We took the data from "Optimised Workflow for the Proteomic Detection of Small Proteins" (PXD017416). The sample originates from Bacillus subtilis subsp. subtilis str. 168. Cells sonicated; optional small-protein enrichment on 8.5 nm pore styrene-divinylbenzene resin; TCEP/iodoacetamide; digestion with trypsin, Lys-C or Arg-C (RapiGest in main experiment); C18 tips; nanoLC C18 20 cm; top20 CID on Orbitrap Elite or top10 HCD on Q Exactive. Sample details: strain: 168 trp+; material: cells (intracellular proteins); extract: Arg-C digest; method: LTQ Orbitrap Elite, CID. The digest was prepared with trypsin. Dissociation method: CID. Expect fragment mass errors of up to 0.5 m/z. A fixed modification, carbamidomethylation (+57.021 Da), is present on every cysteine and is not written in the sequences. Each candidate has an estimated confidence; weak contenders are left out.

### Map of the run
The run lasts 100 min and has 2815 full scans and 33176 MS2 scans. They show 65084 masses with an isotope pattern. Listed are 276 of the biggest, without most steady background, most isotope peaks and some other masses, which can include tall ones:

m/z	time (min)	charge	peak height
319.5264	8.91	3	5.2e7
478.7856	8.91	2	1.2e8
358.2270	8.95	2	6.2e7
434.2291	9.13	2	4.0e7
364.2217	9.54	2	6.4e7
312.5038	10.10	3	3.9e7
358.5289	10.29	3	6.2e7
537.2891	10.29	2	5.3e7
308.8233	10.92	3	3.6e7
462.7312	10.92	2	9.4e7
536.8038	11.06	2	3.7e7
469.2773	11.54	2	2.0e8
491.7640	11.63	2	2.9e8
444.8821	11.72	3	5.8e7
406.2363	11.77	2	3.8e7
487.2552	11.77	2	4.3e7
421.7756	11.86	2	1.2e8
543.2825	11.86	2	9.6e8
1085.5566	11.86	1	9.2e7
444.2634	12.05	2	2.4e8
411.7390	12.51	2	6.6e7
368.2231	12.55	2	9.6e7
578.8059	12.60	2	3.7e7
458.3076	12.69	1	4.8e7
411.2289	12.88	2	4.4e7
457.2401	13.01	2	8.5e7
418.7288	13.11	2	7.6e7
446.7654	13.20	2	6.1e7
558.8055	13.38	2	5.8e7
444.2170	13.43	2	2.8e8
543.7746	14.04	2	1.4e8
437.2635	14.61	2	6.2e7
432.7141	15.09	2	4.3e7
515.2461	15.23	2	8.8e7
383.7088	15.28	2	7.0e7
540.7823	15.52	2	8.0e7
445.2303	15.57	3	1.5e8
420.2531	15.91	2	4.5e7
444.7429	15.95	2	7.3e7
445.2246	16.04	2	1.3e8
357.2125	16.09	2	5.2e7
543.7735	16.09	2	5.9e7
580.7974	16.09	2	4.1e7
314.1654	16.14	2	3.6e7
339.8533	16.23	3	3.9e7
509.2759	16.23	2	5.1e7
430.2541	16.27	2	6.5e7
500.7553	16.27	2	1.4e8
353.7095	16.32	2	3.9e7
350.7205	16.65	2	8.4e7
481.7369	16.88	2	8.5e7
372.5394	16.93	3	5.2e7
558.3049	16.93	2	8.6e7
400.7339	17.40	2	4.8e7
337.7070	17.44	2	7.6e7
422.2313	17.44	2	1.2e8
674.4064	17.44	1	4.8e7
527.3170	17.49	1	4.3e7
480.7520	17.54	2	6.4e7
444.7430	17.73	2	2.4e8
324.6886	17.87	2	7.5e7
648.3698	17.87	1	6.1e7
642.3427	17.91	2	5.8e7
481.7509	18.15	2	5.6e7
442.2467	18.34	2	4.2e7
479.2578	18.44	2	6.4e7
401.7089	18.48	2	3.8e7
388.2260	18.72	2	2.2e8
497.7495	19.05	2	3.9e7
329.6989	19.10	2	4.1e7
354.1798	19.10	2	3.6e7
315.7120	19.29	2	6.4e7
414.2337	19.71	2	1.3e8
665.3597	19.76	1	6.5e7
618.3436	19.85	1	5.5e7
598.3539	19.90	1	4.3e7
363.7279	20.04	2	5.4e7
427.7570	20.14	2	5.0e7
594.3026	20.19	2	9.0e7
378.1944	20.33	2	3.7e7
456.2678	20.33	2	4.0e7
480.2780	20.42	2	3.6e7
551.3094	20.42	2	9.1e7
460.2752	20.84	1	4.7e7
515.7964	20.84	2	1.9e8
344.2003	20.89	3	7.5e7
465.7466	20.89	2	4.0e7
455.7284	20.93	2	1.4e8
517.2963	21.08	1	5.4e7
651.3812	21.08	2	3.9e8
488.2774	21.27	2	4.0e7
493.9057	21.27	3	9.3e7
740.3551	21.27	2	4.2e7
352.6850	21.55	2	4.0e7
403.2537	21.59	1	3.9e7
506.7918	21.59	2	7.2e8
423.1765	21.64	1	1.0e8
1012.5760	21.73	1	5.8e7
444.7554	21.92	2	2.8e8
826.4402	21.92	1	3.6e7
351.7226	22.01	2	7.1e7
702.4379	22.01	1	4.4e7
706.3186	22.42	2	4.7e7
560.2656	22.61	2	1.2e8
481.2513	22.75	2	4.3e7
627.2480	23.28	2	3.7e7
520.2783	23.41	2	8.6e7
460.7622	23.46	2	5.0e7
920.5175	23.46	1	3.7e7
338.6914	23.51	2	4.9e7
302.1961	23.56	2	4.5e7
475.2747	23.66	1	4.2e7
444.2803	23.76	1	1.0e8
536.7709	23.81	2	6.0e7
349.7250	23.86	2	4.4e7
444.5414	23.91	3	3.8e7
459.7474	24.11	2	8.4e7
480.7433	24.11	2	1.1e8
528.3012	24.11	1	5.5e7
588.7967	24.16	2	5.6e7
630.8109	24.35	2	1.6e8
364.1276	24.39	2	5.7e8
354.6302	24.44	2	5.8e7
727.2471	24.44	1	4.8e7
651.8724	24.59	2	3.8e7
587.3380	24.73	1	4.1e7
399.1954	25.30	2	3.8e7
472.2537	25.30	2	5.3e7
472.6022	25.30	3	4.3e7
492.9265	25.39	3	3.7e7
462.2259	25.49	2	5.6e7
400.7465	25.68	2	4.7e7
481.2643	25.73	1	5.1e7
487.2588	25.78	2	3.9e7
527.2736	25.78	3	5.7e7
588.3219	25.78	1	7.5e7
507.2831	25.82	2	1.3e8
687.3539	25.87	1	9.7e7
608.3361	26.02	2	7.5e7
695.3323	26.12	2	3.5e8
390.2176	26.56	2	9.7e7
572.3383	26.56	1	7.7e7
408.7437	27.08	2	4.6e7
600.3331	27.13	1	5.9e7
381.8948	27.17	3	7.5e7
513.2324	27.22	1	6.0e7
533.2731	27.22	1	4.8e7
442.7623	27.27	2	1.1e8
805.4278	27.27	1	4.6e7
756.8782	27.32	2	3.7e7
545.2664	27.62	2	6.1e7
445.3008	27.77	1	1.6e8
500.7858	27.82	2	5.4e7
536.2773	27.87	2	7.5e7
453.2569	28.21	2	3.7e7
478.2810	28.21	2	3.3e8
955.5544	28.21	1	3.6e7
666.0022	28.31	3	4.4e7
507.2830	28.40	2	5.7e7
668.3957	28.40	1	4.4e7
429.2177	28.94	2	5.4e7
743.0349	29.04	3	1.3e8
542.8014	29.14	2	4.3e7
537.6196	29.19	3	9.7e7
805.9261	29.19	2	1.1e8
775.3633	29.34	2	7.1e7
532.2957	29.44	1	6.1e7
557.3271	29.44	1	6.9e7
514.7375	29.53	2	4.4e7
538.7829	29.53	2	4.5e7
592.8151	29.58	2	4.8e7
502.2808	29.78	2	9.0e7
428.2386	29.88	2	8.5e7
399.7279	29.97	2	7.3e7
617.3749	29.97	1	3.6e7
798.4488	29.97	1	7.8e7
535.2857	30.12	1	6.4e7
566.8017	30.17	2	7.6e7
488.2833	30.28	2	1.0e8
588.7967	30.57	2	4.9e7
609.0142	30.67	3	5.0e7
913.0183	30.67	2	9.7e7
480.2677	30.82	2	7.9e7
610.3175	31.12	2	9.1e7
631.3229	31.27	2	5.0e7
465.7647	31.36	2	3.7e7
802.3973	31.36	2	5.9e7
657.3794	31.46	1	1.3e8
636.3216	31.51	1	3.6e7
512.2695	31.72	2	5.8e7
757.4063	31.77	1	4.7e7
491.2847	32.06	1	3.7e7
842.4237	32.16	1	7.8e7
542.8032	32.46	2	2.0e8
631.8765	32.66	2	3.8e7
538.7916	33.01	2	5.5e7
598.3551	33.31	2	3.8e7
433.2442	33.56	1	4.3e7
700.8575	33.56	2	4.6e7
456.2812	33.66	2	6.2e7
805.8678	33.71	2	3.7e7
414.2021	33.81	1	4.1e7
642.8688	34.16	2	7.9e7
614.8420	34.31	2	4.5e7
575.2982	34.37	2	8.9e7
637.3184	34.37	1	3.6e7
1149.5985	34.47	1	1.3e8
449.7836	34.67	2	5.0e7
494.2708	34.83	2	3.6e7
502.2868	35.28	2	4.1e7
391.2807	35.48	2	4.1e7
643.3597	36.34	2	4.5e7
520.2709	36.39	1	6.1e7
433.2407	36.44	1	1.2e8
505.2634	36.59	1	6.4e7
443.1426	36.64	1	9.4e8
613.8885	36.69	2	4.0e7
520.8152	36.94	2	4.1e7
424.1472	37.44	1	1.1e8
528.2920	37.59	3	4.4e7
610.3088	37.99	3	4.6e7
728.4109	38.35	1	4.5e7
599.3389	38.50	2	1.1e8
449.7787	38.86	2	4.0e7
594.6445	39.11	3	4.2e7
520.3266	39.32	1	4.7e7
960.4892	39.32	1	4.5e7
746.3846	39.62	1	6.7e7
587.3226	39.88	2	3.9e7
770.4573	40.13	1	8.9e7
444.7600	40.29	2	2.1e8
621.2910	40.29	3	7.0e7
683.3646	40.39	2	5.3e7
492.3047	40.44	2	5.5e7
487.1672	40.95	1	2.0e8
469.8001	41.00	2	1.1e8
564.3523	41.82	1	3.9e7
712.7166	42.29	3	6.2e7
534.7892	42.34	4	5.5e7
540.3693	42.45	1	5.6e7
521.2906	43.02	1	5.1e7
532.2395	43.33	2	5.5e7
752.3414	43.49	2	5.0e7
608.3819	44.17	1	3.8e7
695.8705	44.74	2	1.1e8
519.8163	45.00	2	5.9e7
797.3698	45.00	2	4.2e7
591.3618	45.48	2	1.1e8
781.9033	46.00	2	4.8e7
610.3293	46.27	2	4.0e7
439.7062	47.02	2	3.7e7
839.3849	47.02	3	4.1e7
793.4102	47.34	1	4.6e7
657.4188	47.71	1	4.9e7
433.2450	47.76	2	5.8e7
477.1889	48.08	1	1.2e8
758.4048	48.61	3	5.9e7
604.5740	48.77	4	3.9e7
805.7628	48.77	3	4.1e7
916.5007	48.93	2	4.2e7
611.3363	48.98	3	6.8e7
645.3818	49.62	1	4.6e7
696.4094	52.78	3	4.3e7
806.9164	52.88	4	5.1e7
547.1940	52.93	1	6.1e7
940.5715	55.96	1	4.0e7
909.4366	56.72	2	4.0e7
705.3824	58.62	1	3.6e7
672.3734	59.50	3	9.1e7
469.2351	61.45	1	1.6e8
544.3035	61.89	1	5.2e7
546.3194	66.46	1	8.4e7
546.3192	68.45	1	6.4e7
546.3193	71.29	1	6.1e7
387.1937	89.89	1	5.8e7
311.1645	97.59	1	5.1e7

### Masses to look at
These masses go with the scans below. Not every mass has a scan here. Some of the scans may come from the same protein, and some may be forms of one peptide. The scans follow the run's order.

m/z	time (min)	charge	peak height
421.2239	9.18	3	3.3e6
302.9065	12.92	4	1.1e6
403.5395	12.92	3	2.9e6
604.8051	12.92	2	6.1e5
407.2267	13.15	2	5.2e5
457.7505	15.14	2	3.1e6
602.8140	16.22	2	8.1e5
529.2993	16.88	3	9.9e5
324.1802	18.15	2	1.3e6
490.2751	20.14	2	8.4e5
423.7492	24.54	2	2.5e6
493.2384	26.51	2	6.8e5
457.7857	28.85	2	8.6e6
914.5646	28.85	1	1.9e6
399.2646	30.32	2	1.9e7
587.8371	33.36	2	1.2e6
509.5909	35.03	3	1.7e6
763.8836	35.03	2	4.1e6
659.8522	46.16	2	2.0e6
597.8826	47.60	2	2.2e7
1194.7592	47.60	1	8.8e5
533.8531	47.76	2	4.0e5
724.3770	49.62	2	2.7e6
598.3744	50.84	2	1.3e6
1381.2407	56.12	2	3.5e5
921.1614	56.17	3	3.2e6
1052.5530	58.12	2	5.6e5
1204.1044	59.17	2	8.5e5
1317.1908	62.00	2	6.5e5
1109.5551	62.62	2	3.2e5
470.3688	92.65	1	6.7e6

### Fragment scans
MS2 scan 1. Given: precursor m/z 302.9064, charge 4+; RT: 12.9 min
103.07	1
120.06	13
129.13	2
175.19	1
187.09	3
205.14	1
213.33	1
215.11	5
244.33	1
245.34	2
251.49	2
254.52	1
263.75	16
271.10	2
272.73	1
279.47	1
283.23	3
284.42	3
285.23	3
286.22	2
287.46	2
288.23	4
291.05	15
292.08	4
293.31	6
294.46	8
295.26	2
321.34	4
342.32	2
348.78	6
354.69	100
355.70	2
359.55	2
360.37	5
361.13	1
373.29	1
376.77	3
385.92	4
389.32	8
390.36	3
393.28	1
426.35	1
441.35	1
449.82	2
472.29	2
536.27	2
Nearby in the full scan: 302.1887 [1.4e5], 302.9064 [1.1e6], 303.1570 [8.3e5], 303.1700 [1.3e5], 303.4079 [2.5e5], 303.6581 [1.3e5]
Ions assigned: 288.23 (y2), 263.75 (y4²⁺), 321.34 (y5²⁺), 385.92 (y6²⁺), 354.69 (y8³⁺), 342.32 (b5²⁺), 283.23 (a2), 120.06 (imm(F))
Plausible peptides:
1) FYKEDTHIR | 0.99
From: LexA repressor (lexA, P31080)

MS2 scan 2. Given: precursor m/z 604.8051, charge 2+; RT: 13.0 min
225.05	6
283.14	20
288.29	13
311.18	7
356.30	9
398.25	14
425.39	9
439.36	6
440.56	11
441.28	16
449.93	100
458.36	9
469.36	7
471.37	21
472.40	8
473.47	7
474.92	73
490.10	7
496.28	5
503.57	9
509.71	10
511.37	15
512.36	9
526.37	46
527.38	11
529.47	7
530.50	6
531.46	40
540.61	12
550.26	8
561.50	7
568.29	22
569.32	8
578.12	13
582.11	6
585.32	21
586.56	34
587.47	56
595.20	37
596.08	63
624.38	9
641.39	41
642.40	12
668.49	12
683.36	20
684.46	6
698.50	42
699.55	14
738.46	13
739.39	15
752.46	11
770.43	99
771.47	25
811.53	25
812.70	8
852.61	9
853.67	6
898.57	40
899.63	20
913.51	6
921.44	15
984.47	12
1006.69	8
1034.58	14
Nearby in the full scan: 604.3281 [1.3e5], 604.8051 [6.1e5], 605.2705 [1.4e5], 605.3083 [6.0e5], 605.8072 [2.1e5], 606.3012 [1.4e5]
Ions assigned: 288.29 (y2), 425.39 (y3), 526.37 (y4), 641.39 (y5), 770.43 (y6), 898.57 (y7), 449.93 (y7²⁺), 531.46 (y8²⁺), 311.18 (b2), 439.36 (b3), 568.29 (b4), 683.36 (b5), 921.44 (b7), 1034.58 (b8), 624.38 (y5-NH3), 752.46 (y6-H2O), 550.26 (b4-H2O), 283.14 (a2), 596.08 (precursor-H2O²⁺), 527.38 (y4+i), 569.32 (b4+i), 642.40 (y5+i), 684.46 (b5+i), 771.47 (y6+i), 899.63 (y7+i)
Plausible peptides:
1) FYKEDTHIR | 0.99
From: LexA repressor (lexA, P31080)

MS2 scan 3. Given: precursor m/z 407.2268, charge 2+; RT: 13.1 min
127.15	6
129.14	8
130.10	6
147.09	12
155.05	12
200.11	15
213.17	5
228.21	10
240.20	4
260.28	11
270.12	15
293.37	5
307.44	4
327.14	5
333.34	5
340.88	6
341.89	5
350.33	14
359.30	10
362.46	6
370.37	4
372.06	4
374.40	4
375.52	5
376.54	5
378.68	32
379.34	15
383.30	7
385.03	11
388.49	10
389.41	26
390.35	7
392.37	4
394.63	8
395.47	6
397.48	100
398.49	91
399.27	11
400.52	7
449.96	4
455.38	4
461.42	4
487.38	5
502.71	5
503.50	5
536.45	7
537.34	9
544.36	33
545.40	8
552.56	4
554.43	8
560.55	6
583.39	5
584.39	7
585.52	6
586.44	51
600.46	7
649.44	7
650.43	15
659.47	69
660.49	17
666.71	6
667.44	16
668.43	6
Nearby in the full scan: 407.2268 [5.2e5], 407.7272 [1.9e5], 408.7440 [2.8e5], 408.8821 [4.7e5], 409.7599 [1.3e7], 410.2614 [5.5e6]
Ions assigned: 147.09 (y1), 260.28 (y2), 359.30 (y3), 487.38 (y4), 544.36 (y5), 659.47 (y6), 378.68 (y7²⁺), 155.05 (b2), 270.12 (b3), 327.14 (b4), 554.43 (b6), 667.44 (b7), 129.14 (y1-H2O), 537.34 (b6-NH3), 649.44 (b7-H2O), 650.43 (b7-NH3), 127.15 (a2), 545.40 (y5+i), 660.49 (y6+i), 668.43 (b7+i)
Plausible peptides:
1) GPDGQVIK | 0.99
From: Succinate--CoA ligase [ADP-forming] subunit beta (sucC, P80886)

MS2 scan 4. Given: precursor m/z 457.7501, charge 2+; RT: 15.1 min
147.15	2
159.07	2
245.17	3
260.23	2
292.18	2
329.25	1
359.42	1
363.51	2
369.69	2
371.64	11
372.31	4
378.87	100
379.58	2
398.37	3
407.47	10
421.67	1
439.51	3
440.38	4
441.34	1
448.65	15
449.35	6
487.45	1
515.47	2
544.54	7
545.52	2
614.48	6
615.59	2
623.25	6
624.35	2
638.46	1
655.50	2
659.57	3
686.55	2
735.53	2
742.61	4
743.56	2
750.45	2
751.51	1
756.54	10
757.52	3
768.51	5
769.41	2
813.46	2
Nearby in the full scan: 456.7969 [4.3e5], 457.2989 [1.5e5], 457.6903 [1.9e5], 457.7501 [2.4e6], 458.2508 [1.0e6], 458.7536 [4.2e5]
Relative to scan 3, the neutral mass is about 101.05 Da heavier. The peaks in common include that scan's y2, y5, y6 and y7²⁺. Shifted by that mass: scan 3's b7 to 768.51 (b8 here).
Ions assigned: 260.23 (y2), 544.54 (y5), 659.57 (y6), 756.54 (y7), 378.87 (y7²⁺), 407.47 (y8²⁺), 768.51 (b8), 448.65 (precursor-H2O²⁺), 545.52 (y5+i), 757.52 (y7+i), 769.41 (b8+i)
Plausible peptides:
1) TGPDGQVIK | 0.99
From: Succinate--CoA ligase [ADP-forming] subunit beta (sucC, P80886)

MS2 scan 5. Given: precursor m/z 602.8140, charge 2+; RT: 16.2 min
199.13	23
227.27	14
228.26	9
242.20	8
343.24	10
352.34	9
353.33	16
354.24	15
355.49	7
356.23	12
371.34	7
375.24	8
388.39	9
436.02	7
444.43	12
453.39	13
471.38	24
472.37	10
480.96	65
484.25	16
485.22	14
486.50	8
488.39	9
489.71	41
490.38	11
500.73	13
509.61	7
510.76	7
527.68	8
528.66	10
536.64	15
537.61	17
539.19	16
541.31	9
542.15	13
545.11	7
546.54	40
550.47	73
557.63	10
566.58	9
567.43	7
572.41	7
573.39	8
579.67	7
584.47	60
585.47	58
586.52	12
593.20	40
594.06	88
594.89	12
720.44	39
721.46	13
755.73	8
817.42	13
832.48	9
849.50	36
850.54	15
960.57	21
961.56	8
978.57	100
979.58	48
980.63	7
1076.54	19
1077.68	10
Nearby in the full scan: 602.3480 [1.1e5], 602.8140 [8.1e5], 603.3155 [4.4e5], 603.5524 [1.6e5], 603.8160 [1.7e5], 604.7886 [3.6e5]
Ions assigned: 388.39 (y3), 720.44 (y6), 849.50 (y7), 978.57 (y8), 489.71 (y8²⁺), 546.54 (y9²⁺), 227.27 (b2), 356.23 (b3), 817.42 (b7), 371.34 (y3-NH3), 486.50 (y4-NH3), 832.48 (y7-NH3), 960.57 (y8-H2O), 594.06 (precursor-H2O²⁺), 721.46 (y6+i), 850.54 (y7+i), 979.58 (y8+i)
Plausible peptides:
1) LIEEGCDIKK | 0.99
From: Succinate--CoA ligase [ADP-forming] subunit beta (sucC, P80886)

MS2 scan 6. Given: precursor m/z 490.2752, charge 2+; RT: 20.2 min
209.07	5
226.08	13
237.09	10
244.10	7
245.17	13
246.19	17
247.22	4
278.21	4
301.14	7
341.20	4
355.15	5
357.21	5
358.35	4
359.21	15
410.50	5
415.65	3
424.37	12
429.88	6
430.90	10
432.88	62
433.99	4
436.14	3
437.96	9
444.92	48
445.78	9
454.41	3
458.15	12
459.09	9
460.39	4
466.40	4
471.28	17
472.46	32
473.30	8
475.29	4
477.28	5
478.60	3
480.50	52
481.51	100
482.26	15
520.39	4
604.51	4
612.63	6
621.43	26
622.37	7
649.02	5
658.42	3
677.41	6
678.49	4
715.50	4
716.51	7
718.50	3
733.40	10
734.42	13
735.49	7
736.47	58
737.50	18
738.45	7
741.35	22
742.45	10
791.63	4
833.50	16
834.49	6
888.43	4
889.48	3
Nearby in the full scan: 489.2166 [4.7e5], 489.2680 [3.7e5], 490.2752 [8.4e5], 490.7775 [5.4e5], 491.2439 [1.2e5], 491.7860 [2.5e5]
Ions assigned: 246.19 (y2), 621.43 (y5), 736.47 (y6), 432.88 (y7²⁺), 244.10 (b2), 734.42 (b6), 833.50 (b7), 718.50 (y6-H2O), 226.08 (b2-H2O), 341.20 (b3-H2O), 359.21 (b3 or y3), 481.51 (precursor-H2O²⁺), 622.37 (y5+i), 735.49 (b6+i), 737.50 (y6+i), 834.49 (b7+i)
Plausible peptides:
1) DKDYVIVK | 0.99
From: LexA repressor (lexA, P31080)

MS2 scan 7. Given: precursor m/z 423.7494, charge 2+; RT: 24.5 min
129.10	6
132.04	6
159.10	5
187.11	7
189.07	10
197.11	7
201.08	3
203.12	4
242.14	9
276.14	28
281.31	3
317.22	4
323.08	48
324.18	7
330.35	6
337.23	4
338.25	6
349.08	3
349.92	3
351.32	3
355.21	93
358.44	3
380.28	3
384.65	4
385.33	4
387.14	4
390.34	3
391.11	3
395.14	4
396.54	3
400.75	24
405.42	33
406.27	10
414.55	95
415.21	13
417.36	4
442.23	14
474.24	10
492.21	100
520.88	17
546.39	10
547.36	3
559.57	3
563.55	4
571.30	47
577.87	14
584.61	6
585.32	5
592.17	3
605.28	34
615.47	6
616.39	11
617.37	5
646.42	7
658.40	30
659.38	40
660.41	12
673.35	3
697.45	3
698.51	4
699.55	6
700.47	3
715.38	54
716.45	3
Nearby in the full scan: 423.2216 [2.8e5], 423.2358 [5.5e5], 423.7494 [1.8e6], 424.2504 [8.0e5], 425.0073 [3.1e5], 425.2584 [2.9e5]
Ions assigned: 132.04 (y1), 189.07 (y2), 276.14 (y3), 492.21 (y5), 605.28 (y6), 242.14 (b2), 355.21 (b3), 442.23 (b4), 571.30 (b5), 658.40 (b6), 715.38 (b7), 387.14 (y4-H2O), 474.24 (y5-H2O), 337.23 (b3-H2O), 338.25 (b3-NH3), 697.45 (b7-H2O), 414.55 (precursor-H2O²⁺), 716.45 (b7+i)
Plausible peptides:
1) KILSESGL | 0.99
From: Succinate--CoA ligase [ADP-forming] subunit beta (sucC, P80886)

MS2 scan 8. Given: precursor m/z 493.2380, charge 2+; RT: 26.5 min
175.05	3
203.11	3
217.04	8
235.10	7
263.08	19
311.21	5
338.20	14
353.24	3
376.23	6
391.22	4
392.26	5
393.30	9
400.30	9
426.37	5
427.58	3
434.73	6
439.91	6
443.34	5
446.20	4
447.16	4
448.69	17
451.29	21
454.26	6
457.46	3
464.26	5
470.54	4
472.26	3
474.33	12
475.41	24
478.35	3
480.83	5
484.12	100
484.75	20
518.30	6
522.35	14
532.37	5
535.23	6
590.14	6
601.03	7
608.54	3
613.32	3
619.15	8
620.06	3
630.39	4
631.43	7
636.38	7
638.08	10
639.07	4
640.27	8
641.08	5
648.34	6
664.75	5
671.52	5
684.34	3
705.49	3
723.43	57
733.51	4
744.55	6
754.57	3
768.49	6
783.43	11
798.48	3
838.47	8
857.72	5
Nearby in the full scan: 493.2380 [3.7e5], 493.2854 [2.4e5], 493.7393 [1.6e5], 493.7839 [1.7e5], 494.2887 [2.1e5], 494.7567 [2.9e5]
Ions assigned: 338.20 (y2), 451.29 (y3), 522.35 (y4), 636.38 (y5), 723.43 (y6), 838.47 (y7), 263.08 (b2), 464.26 (b4), 535.23 (b5), 648.34 (b6), 705.49 (y6-H2O), 446.20 (b4-H2O), 447.16 (b4-NH3), 518.30 (b5-NH3), 630.39 (b6-H2O), 235.10 (a2), 783.43 (a7), 484.12 (precursor-H2O²⁺)
Plausible peptides:
1) FDSNALYR | 0.99
From: Succinate--CoA ligase [ADP-forming] subunit beta (sucC, P80886)

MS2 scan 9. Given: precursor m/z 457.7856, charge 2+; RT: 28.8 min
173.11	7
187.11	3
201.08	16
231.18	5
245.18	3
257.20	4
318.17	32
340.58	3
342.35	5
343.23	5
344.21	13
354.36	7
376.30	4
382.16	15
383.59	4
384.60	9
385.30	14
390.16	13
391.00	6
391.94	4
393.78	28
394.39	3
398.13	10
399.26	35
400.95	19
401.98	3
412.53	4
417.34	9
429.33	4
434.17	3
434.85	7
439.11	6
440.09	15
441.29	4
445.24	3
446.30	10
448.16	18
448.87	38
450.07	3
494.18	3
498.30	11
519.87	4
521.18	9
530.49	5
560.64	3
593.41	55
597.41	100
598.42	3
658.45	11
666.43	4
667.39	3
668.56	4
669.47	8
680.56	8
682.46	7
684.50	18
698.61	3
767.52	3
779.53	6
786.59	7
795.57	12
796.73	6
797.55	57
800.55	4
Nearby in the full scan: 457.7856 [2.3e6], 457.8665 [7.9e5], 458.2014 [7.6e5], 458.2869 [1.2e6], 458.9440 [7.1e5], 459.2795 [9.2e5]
Ions assigned: 231.18 (y2), 318.17 (y3), 417.34 (y4), 530.49 (y5), 658.45 (y6), 786.59 (y7), 393.78 (y7²⁺), 429.33 (y8²⁺), 257.20 (b3), 385.30 (b4), 498.30 (b5), 597.41 (b6), 684.50 (b7), 797.55 (b8), 399.26 (b8²⁺), 666.43 (b7-H2O), 779.53 (b8-H2O), 448.87 (precursor-H2O²⁺), 598.42 (b6+i)
Plausible peptides:
1) GAQKIVSLV | 0.99
From: Succinate--CoA ligase [ADP-forming] subunit beta (sucC, P80886)

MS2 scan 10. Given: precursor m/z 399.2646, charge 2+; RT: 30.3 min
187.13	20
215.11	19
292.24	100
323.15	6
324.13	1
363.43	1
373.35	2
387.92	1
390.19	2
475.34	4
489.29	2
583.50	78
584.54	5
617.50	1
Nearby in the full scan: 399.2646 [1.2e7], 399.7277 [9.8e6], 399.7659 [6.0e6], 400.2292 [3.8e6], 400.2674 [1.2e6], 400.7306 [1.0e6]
Ions assigned: 373.35 (y3), 583.50 (y5), 292.24 (y5²⁺), 215.11 (b2), 187.13 (a2), 584.54 (y5+i)
Plausible peptides:
1) TLPLVVR | 0.60
2) another sequence or form | 0.40
From: Succinate--CoA ligase [ADP-forming] subunit beta (sucC, P80886), if the peptide is right

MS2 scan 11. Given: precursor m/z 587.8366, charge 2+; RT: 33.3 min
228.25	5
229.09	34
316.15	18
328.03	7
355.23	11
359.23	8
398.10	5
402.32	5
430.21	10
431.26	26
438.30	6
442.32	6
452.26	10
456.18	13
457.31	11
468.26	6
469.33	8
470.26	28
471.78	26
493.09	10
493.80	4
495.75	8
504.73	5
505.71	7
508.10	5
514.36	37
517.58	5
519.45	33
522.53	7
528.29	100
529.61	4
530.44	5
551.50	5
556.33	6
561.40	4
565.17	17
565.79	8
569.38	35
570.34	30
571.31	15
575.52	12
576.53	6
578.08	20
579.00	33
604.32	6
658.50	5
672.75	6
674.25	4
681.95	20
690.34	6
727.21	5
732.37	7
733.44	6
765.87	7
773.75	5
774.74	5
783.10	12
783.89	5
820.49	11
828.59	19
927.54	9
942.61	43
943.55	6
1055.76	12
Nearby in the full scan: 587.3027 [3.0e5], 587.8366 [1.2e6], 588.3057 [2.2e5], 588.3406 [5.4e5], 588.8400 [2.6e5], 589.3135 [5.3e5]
Compared with scan 7, this peptide measures about 328.17 Da heavier. The peaks in common include that scan's b3 and b6. Moved by the same mass: that scan's y3 to 604.32 (y6 here), y5 to 820.49 (y8 here).
Ions assigned: 604.32 (y6), 820.49 (y8), 355.23 (b3), 658.50 (b6), 828.59 (b8), 942.61 (b9), 1055.76 (b10), 528.29 (b10²⁺), 579.00 (precursor-H2O²⁺), 943.55 (b9+i)
Plausible peptides:
1) KILSESGLNIT | 0.99
From: Succinate--CoA ligase [ADP-forming] subunit beta (sucC, P80886)

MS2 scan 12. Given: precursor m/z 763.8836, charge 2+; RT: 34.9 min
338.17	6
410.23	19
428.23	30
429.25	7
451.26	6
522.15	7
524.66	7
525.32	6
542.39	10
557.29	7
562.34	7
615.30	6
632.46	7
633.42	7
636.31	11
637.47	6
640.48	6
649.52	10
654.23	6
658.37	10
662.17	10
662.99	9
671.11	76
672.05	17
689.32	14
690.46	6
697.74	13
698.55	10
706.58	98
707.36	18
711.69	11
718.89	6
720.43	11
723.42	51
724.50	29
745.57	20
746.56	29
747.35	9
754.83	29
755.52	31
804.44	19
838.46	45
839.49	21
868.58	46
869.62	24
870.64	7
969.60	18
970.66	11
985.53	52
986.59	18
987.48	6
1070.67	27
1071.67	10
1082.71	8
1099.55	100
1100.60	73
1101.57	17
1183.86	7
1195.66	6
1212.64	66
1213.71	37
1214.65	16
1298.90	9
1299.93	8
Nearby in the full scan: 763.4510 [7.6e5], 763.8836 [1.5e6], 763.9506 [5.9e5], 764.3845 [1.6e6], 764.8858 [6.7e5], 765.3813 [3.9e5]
Against scan 8, the neutral mass is about 541.29 Da heavier. Shared peaks include scan 8's y2, y3, y5, y6 and y7. Shifted by that mass: scan 8's b2 to 804.44 (b7 here).
Ions assigned: 338.17 (y2), 451.26 (y3), 636.31 (y5), 723.42 (y6), 838.46 (y7), 985.53 (y8), 1099.55 (y9), 1212.64 (y10), 671.11 (y11²⁺), 706.58 (y12²⁺), 428.23 (b4), 542.39 (b5), 689.32 (b6), 804.44 (b7), 1195.66 (y10-NH3), 410.23 (b4-H2O), 525.32 (b5-NH3), 754.83 (precursor-H2O²⁺), 429.25 (b4+i), 637.47 (y5+i), 690.46 (b6+i), 724.50 (y6+i), 839.49 (y7+i), 986.59 (y8+i), 1100.60 (y9+i), 1213.71 (y10+i)
Plausible peptides:
1) DAKLNFDSNALYR | 0.99
From: Succinate--CoA ligase [ADP-forming] subunit beta (sucC, P80886)

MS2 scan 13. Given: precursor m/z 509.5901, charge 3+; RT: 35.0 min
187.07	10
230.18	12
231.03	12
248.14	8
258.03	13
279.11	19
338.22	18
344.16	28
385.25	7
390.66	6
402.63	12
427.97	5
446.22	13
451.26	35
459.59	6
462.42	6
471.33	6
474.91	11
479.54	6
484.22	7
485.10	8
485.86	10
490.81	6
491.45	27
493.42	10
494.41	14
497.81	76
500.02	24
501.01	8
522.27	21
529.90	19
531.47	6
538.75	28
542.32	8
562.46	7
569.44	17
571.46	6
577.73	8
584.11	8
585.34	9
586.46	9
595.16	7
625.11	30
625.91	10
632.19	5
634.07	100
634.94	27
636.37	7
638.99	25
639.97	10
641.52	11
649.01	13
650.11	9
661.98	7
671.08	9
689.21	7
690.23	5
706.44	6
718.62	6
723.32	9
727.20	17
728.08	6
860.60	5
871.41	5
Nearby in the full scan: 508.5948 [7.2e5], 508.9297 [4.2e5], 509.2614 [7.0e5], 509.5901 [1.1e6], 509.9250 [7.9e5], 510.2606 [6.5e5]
Same neutral mass as scan 12, at another charge and at about the same time. Shared peaks include that scan's b5, b6, y2, y3, y5, y6 and y11²⁺.
Ions assigned: 338.22 (y2), 451.26 (y3), 522.27 (y4), 636.37 (y5), 723.32 (y6), 493.42 (y8²⁺), 671.08 (y11²⁺), 187.07 (b2), 542.32 (b5), 689.21 (b6), 402.63 (b7²⁺), 446.22 (b8²⁺), 538.75 (b10²⁺), 494.41 (b9-H2O²⁺), 529.90 (b10-H2O²⁺)
Plausible peptides:
1) DAKLNFDSNALYR | 0.99
From: Succinate--CoA ligase [ADP-forming] subunit beta (sucC, P80886)

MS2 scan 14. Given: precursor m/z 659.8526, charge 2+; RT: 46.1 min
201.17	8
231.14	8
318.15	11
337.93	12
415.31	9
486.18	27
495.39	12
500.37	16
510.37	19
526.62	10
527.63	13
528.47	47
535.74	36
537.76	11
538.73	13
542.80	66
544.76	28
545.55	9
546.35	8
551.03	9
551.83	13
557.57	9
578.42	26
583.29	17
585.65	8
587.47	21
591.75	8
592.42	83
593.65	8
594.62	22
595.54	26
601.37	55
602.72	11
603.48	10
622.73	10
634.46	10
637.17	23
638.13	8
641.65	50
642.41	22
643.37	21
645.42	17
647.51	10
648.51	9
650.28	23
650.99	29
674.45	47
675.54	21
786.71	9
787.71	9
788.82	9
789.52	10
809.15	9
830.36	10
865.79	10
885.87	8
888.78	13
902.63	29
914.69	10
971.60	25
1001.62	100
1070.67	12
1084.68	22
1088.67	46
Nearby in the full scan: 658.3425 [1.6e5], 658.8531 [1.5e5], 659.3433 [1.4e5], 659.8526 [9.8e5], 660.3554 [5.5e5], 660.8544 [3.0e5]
Against scan 9, this peptide measures about 404.13 Da heavier. Recurring here: scan 9's y2, y3 and y7. Shifted by that mass, divided by the ion's charge: that scan's b4 to 789.52 (b8 here), b5 to 902.63 (b9 here), b6 to 1001.62 (b10 here), b7 to 1088.67 (b11 here), b8²⁺ to 601.37 (b12²⁺ here).
Ions assigned: 231.14 (y2), 318.15 (y3), 786.71 (y7), 914.69 (y9), 551.03 (y11²⁺), 789.52 (b8), 902.63 (b9), 1001.62 (b10), 1088.67 (b11), 601.37 (b12²⁺), 201.17 (b2-H2O), 1070.67 (b11-H2O), 650.99 (precursor-H2O²⁺)
Plausible peptides:
1) SMADGAQKIVSLV | 0.99
From: Succinate--CoA ligase [ADP-forming] subunit beta (sucC, P80886)

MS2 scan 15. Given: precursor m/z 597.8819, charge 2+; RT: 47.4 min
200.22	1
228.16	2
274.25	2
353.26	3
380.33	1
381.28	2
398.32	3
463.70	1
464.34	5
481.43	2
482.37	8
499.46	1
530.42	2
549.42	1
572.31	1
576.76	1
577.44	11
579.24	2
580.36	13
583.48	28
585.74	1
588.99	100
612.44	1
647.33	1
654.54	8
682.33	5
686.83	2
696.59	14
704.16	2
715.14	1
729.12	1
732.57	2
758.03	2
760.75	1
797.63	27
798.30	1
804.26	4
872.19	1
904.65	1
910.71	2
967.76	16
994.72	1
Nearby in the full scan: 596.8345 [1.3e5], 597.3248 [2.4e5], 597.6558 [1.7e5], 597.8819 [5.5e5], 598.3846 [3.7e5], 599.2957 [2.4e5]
Ions assigned: 274.25 (y2), 583.48 (y5), 696.59 (y6), 797.63 (y7), 967.76 (y9), 228.16 (b2), 398.32 (b4), 612.44 (b6), 381.28 (b4-NH3), 482.37 (b5-NH3), 588.99 (precursor-H2O²⁺)
Plausible peptides:
1) QVGLTLPLVVR | 0.99
From: Succinate--CoA ligase [ADP-forming] subunit beta (sucC, P80886)

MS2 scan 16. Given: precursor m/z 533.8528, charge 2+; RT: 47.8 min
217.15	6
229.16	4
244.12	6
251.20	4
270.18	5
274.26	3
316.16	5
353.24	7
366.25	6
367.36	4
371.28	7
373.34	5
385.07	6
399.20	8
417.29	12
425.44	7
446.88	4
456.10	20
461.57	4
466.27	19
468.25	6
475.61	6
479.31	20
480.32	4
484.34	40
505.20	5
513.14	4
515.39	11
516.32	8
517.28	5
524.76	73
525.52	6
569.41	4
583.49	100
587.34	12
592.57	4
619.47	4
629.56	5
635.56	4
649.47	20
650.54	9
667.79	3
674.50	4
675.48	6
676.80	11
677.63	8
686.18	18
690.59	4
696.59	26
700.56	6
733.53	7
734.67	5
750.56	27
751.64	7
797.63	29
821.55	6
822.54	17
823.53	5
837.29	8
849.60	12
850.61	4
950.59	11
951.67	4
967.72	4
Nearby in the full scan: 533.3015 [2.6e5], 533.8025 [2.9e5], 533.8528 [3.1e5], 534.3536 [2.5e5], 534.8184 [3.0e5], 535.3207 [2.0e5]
Relative to scan 15, the neutral mass is about 128.06 Da lighter. Shared peaks include scan 15's y2, y5, y6, y7 and y9. Shifted by that mass: that scan's b4 to 270.18 (b3 here).
Ions assigned: 274.26 (y2), 373.34 (y3), 583.49 (y5), 696.59 (y6), 797.63 (y7), 456.10 (y8²⁺), 967.72 (y9), 270.18 (b3), 371.28 (b4), 950.59 (y9-NH3), 353.24 (b4-H2O), 484.34 (b5 or y9²⁺), 524.76 (precursor-H2O²⁺), 951.67 (y9-NH3+i)
Plausible peptides:
1) VGLTLPLVVR | 0.99
From: Succinate--CoA ligase [ADP-forming] subunit beta (sucC, P80886)

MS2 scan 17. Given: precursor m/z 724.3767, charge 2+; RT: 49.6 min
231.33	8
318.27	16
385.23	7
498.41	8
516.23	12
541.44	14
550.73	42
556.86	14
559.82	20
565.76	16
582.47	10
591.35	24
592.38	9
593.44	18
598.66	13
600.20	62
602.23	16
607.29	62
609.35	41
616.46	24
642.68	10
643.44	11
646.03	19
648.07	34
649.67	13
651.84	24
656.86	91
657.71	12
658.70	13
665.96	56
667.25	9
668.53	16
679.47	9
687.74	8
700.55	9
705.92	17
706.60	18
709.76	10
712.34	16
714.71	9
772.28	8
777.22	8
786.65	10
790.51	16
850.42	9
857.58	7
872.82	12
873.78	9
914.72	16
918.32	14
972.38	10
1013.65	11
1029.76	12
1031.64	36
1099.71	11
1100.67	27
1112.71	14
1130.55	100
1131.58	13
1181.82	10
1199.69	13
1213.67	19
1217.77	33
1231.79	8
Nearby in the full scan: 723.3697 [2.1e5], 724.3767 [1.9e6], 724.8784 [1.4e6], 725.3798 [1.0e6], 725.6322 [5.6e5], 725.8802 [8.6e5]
Relative to scan 14, this peptide measures about 129.05 Da heavier. Recurring here: scan 14's y2, y3, y7, y9 and y11²⁺. Moved by the same mass, divided by the ion's charge: scan 14's b9 to 1031.64 (b10 here), b10 to 1130.55 (b11 here), b11 to 1217.77 (b12 here), b12²⁺ to 665.96 (b13²⁺ here).
Ions assigned: 231.33 (y2), 318.27 (y3), 658.70 (y6), 786.65 (y7), 857.58 (y8), 914.72 (y9), 1029.76 (y10), 1100.67 (y11), 550.73 (y11²⁺), 1231.79 (y12), 616.46 (y12²⁺), 591.35 (b6), 790.51 (b8), 1031.64 (b10), 1130.55 (b11), 1217.77 (b12), 609.35 (b12²⁺), 665.96 (b13²⁺), 516.23 (b5-H2O), 772.28 (b8-H2O), 1013.65 (b10-H2O), 1112.71 (b11-H2O), 1199.69 (b12-H2O), 592.38 (b6+i), 1131.58 (b11+i)
Plausible peptides:
1) ESMADGAQKIVSLV | 0.99
From: Succinate--CoA ligase [ADP-forming] subunit beta (sucC, P80886)

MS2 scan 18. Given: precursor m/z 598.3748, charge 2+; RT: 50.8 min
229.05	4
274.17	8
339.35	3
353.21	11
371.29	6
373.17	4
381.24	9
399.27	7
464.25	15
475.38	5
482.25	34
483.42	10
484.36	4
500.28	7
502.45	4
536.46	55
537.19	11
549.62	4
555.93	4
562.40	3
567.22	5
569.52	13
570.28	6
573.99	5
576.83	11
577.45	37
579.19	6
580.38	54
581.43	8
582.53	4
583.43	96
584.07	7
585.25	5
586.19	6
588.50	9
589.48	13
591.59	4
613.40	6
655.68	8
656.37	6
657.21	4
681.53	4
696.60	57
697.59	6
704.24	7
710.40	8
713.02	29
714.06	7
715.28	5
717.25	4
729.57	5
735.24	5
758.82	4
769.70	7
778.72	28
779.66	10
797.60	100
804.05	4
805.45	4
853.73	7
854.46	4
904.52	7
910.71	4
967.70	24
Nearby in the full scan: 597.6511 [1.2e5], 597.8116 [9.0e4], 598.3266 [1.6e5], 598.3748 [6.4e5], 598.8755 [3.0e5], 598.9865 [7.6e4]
Against scan 15, the neutral mass is about 0.99 Da heavier. Recurring here: scan 15's y2, y5, y6, y7 and y9.
Ions assigned: 274.17 (y2), 583.43 (y5), 696.60 (y6), 797.60 (y7), 910.71 (y8), 967.70 (y9), 399.27 (b4), 500.28 (b5), 613.40 (b6), 710.40 (b7), 381.24 (b4-H2O), 482.25 (b5-H2O), 805.45 (b8-H2O), 904.52 (b9-H2O), 371.29 (a4), 589.48 (precursor-H2O²⁺), 483.42 (b5-H2O+i), 697.59 (y6+i)
Plausible peptides:
1) Q(deam)VGLTLPLVVR | 0.99
From: Succinate--CoA ligase [ADP-forming] subunit beta (sucC, P80886)

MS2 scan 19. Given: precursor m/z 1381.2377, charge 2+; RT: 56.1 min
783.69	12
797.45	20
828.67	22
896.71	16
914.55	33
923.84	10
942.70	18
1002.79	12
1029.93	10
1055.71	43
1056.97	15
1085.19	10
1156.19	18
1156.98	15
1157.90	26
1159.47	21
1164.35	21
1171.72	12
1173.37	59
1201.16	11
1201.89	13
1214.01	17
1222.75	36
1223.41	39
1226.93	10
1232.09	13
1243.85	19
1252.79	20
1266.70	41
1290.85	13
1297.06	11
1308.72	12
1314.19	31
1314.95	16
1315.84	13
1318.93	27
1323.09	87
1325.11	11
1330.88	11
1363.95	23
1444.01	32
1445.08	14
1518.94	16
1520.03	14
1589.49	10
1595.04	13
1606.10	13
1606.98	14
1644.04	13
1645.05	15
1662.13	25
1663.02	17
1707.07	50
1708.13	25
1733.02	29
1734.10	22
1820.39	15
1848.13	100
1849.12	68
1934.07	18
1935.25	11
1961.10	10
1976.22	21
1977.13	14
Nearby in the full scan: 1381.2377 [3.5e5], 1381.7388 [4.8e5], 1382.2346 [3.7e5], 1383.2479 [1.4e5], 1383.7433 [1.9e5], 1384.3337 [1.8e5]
Relative to scan 11, the neutral mass is about 1586.80 Da heavier. Shared peaks include scan 11's b8, b9 and b10.
Ions assigned: 1029.93 (y10), 1318.93 (y13), 1518.94 (y15), 1606.10 (y16), 1707.07 (y17), 1934.07 (y19), 828.67 (b8), 942.70 (b9), 1055.71 (b10), 1243.85 (b12), 1444.01 (b14), 1662.13 (b16), 1733.02 (b17), 1848.13 (b18), 1976.22 (b20), 1173.37 (b23²⁺), 1222.75 (b24²⁺), 1323.09 (b26²⁺), 896.71 (y9-H2O), 1226.93 (b12-NH3), 1644.04 (b16-H2O), 1645.05 (b16-NH3), 1445.08 (b14+i), 1520.03 (y15+i), 1606.98 (y16+i), 1663.02 (b16+i), 1708.13 (y17+i), 1734.10 (b17+i), 1849.12 (b18+i), 1935.25 (y19+i), 1977.13 (b20+i)
Plausible peptides:
1) KILSESGLNITSAESMADGAQKIVSLV | 0.99
From: Succinate--CoA ligase [ADP-forming] subunit beta (sucC, P80886)

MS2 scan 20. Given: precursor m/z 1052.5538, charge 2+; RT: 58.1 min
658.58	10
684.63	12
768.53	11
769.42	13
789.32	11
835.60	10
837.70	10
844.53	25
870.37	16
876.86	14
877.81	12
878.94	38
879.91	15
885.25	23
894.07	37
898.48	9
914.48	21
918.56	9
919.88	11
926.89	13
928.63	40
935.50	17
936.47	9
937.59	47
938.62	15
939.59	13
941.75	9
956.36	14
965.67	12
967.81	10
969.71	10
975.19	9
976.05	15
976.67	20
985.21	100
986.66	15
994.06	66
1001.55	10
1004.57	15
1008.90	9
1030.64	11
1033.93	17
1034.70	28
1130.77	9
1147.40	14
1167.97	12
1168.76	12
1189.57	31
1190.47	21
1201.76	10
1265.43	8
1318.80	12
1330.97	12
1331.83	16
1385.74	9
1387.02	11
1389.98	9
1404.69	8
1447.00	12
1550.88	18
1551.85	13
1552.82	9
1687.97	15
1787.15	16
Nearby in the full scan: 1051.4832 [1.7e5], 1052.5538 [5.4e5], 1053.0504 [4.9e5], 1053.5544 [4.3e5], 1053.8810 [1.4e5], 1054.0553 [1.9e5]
Relative to scan 17, this peptide measures about 656.35 Da heavier. The peaks in common include that scan's y6 and y9. Moved by the same mass, divided by the ion's charge: that scan's b10 to 1687.97 (b17 here), b11 to 1787.15 (b18 here), b12²⁺ to 937.59 (b19²⁺ here), b13²⁺ to 994.06 (b20²⁺ here).
Ions assigned: 658.58 (y6), 914.48 (y9), 967.81 (y19²⁺), 1004.57 (b10), 1687.97 (b17), 1787.15 (b18), 894.07 (b18²⁺), 937.59 (b19²⁺), 994.06 (b20²⁺), 769.42 (b8-NH3), 986.66 (b10-H2O), 985.21 (b20-H2O²⁺), 768.53 (b8-H2O or y7-H2O), 1318.80 (y13 or b14)
Plausible peptides:
1) GLNITSAESMADGAQKIVSLV | 0.70
2) another sequence or form | 0.30
From: Succinate--CoA ligase [ADP-forming] subunit beta (sucC, P80886), if the peptide is right

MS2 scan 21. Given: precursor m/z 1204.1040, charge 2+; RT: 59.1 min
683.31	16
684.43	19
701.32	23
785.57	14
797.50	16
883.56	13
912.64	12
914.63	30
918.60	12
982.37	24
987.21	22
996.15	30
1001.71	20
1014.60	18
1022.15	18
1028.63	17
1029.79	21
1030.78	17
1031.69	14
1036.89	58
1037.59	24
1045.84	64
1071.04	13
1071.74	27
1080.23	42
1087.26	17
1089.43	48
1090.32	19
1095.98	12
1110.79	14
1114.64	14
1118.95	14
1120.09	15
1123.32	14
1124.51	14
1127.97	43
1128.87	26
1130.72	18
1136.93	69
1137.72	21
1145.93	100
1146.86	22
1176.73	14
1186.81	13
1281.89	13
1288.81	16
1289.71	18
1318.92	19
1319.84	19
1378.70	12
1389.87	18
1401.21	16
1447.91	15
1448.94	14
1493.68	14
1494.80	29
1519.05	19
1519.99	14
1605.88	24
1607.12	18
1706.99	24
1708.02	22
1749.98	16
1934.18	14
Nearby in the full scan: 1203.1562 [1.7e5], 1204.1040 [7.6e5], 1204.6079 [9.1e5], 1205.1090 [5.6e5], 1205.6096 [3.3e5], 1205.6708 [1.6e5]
Relative to scan 19, this peptide measures about 354.27 Da lighter. Recurring here: that scan's y10, y13, y15, y16, y17 and y19. Shifted by that mass, divided by the ion's charge: that scan's b10 to 701.32 (b7 here), b14 to 1089.43 (b11 here), b17 to 1378.70 (b14 here), b18 to 1493.68 (b15 here), b24²⁺ to 1045.84 (b21²⁺ here).
Ions assigned: 914.63 (y9), 1029.79 (y10), 1318.92 (y13), 1447.91 (y14), 1519.05 (y15), 1605.88 (y16), 1706.99 (y17), 1934.18 (y19), 701.32 (b7), 1089.43 (b11), 1176.73 (b12), 1378.70 (b14), 1493.68 (b15), 1749.98 (b18), 1045.84 (b21²⁺), 1145.93 (b23²⁺), 683.31 (b7-H2O), 684.43 (b7-NH3), 785.57 (b8-NH3), 1289.71 (b13-H2O), 1080.23 (b22-H2O²⁺), 1030.78 (y10+i), 1090.32 (b11+i), 1319.84 (y13+i), 1448.94 (y14+i), 1519.99 (y15+i), 1708.02 (y17+i)
Plausible peptides:
1) SESGLNITSAESMADGAQKIVSLV | 0.99
From: Succinate--CoA ligase [ADP-forming] subunit beta (sucC, P80886)

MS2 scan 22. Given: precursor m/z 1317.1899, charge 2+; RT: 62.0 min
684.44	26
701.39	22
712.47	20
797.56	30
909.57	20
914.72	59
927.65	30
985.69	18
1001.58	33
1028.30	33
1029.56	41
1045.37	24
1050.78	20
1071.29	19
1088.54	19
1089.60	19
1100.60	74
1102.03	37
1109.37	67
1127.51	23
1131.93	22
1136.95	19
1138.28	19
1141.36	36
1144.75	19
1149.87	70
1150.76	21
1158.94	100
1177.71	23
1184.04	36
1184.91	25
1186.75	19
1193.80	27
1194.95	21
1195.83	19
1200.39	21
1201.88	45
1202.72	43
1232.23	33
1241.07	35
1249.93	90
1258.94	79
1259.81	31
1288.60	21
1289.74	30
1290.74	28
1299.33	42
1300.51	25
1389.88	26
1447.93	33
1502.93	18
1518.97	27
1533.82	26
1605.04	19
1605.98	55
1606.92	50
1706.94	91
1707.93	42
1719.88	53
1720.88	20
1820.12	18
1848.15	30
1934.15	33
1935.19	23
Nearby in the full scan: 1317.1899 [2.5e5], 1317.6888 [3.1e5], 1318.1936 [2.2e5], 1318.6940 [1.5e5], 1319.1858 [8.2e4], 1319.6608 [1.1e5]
Relative to scan 19, this peptide measures about 128.10 Da lighter. The peaks in common include scan 19's y10, y15, y16, y17 and y19. Moved by the same mass: that scan's b10 to 927.65 (b9 here), b16 to 1533.82 (b15 here), b17 to 1605.04 (b16 here), b18 to 1719.88 (b17 here), b20 to 1848.15 (b19 here).
Ions assigned: 914.72 (y9), 1029.56 (y10), 1100.60 (y11), 1447.93 (y14), 1518.97 (y15), 1605.98 (y16), 1706.94 (y17), 1820.12 (y18), 1934.15 (y19), 927.65 (b9), 1186.75 (b12), 1533.82 (b15), 1605.04 (b16), 1719.88 (b17), 1848.15 (b19), 1109.37 (b22²⁺), 1258.94 (b25²⁺), 797.56 (b8-NH3), 909.57 (b9-H2O), 1606.92 (y16+i), 1707.93 (y17+i), 1720.88 (b17+i), 1935.19 (y19+i)
Plausible peptides:
1) ILSESGLNITSAESMADGAQKIVSLV | 0.99
From: Succinate--CoA ligase [ADP-forming] subunit beta (sucC, P80886)

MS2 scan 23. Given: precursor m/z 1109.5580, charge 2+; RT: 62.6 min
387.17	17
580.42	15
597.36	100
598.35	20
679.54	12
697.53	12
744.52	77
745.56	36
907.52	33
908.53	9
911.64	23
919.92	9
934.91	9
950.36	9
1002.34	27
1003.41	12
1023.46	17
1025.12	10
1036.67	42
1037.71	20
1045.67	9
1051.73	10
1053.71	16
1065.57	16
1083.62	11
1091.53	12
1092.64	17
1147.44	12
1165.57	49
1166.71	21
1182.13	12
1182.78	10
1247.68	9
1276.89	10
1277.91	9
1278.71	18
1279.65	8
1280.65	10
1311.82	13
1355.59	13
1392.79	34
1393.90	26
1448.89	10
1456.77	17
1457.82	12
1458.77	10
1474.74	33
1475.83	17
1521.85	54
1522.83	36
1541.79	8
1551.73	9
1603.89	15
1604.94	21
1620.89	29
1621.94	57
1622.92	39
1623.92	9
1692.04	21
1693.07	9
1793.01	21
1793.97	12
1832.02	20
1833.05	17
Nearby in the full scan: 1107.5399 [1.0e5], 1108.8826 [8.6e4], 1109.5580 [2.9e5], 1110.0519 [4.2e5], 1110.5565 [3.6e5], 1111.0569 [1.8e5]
Ions assigned: 387.17 (y3), 597.36 (y5), 744.52 (y6), 907.52 (y7), 1036.67 (y8), 1165.57 (y9), 1278.71 (y10), 1392.79 (y11), 1521.85 (y12), 1620.89 (y13), 1692.04 (y14), 1793.01 (y15), 1002.34 (y17²⁺), 1045.67 (y18²⁺), 697.53 (b8), 1053.71 (b11), 1182.78 (b12), 1311.82 (b13), 1474.74 (b14), 1621.94 (b15), 1832.02 (b17), 679.54 (b8-H2O), 1456.77 (b14-H2O), 1604.94 (b15-NH3), 580.42 (b7-H2O or y5-NH3), 1603.89 (b15-H2O or y13-NH3), 745.56 (y6+i), 908.53 (y7+i), 1037.71 (y8+i), 1166.71 (y9+i), 1279.65 (y10+i), 1393.90 (y11+i), 1475.83 (b14+i), 1522.83 (y12+i), 1622.92 (b15+i), 1693.07 (y14+i), 1793.97 (y15+i), 1833.05 (b17+i)
Plausible peptides:
1) AGSPITAVENIEEYFPLPDR | 0.99
From: LexA repressor (lexA, P31080)

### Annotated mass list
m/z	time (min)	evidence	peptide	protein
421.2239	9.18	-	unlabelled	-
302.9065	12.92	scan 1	FYKEDTHIR	lexA
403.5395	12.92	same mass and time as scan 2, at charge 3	FYKEDTHIR	lexA
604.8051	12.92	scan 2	FYKEDTHIR	lexA
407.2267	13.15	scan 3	GPDGQVIK	sucC
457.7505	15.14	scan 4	TGPDGQVIK	sucC
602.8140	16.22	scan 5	LIEEGCDIKK	sucC
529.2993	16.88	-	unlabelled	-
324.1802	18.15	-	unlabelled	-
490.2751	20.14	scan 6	DKDYVIVK	lexA
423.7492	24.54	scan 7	KILSESGL	sucC
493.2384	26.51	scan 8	FDSNALYR	sucC
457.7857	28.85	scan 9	GAQKIVSLV	sucC
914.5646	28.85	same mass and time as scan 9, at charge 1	GAQKIVSLV	sucC
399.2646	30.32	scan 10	TLPLVVR (uncertain)	sucC, if the peptide is right
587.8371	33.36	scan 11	KILSESGLNIT	sucC
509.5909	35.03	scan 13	DAKLNFDSNALYR	sucC
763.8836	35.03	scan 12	DAKLNFDSNALYR	sucC
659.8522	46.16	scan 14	SMADGAQKIVSLV	sucC
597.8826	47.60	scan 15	QVGLTLPLVVR	sucC
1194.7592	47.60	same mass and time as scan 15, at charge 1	QVGLTLPLVVR	sucC
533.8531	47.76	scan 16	VGLTLPLVVR	sucC
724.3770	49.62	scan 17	ESMADGAQKIVSLV	sucC
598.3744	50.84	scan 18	Q(deam)VGLTLPLVVR	sucC
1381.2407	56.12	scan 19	KILSESGLNITSAESMADGAQKIVSLV	sucC
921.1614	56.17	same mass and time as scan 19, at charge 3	KILSESGLNITSAESMADGAQKIVSLV	sucC
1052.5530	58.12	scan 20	GLNITSAESMADGAQKIVSLV (uncertain)	sucC, if the peptide is right
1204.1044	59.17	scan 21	SESGLNITSAESMADGAQKIVSLV	sucC
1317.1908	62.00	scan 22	ILSESGLNITSAESMADGAQKIVSLV	sucC
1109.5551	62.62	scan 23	AGSPITAVENIEEYFPLPDR	lexA
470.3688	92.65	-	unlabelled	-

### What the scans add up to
- Scans 1, 2, 6 and 23: 3 peptides of LexA repressor (lexA, P31080). These scans cover residues 91-110, 135-142 and 167-175 of its 205 residues.
- Scans 3, 4, 5, 7, 8, 9, 11, 12, 13, 14, 15, 16, 17, 18, 19, 21 and 22: 15 peptides of Succinate--CoA ligase [ADP-forming] subunit beta (sucC, P80886). These scans cover residues 86-94, 97-106, 213-225, 338-348 and 359-385 of its 385 residues. Scans 10 and 20 may belong here too.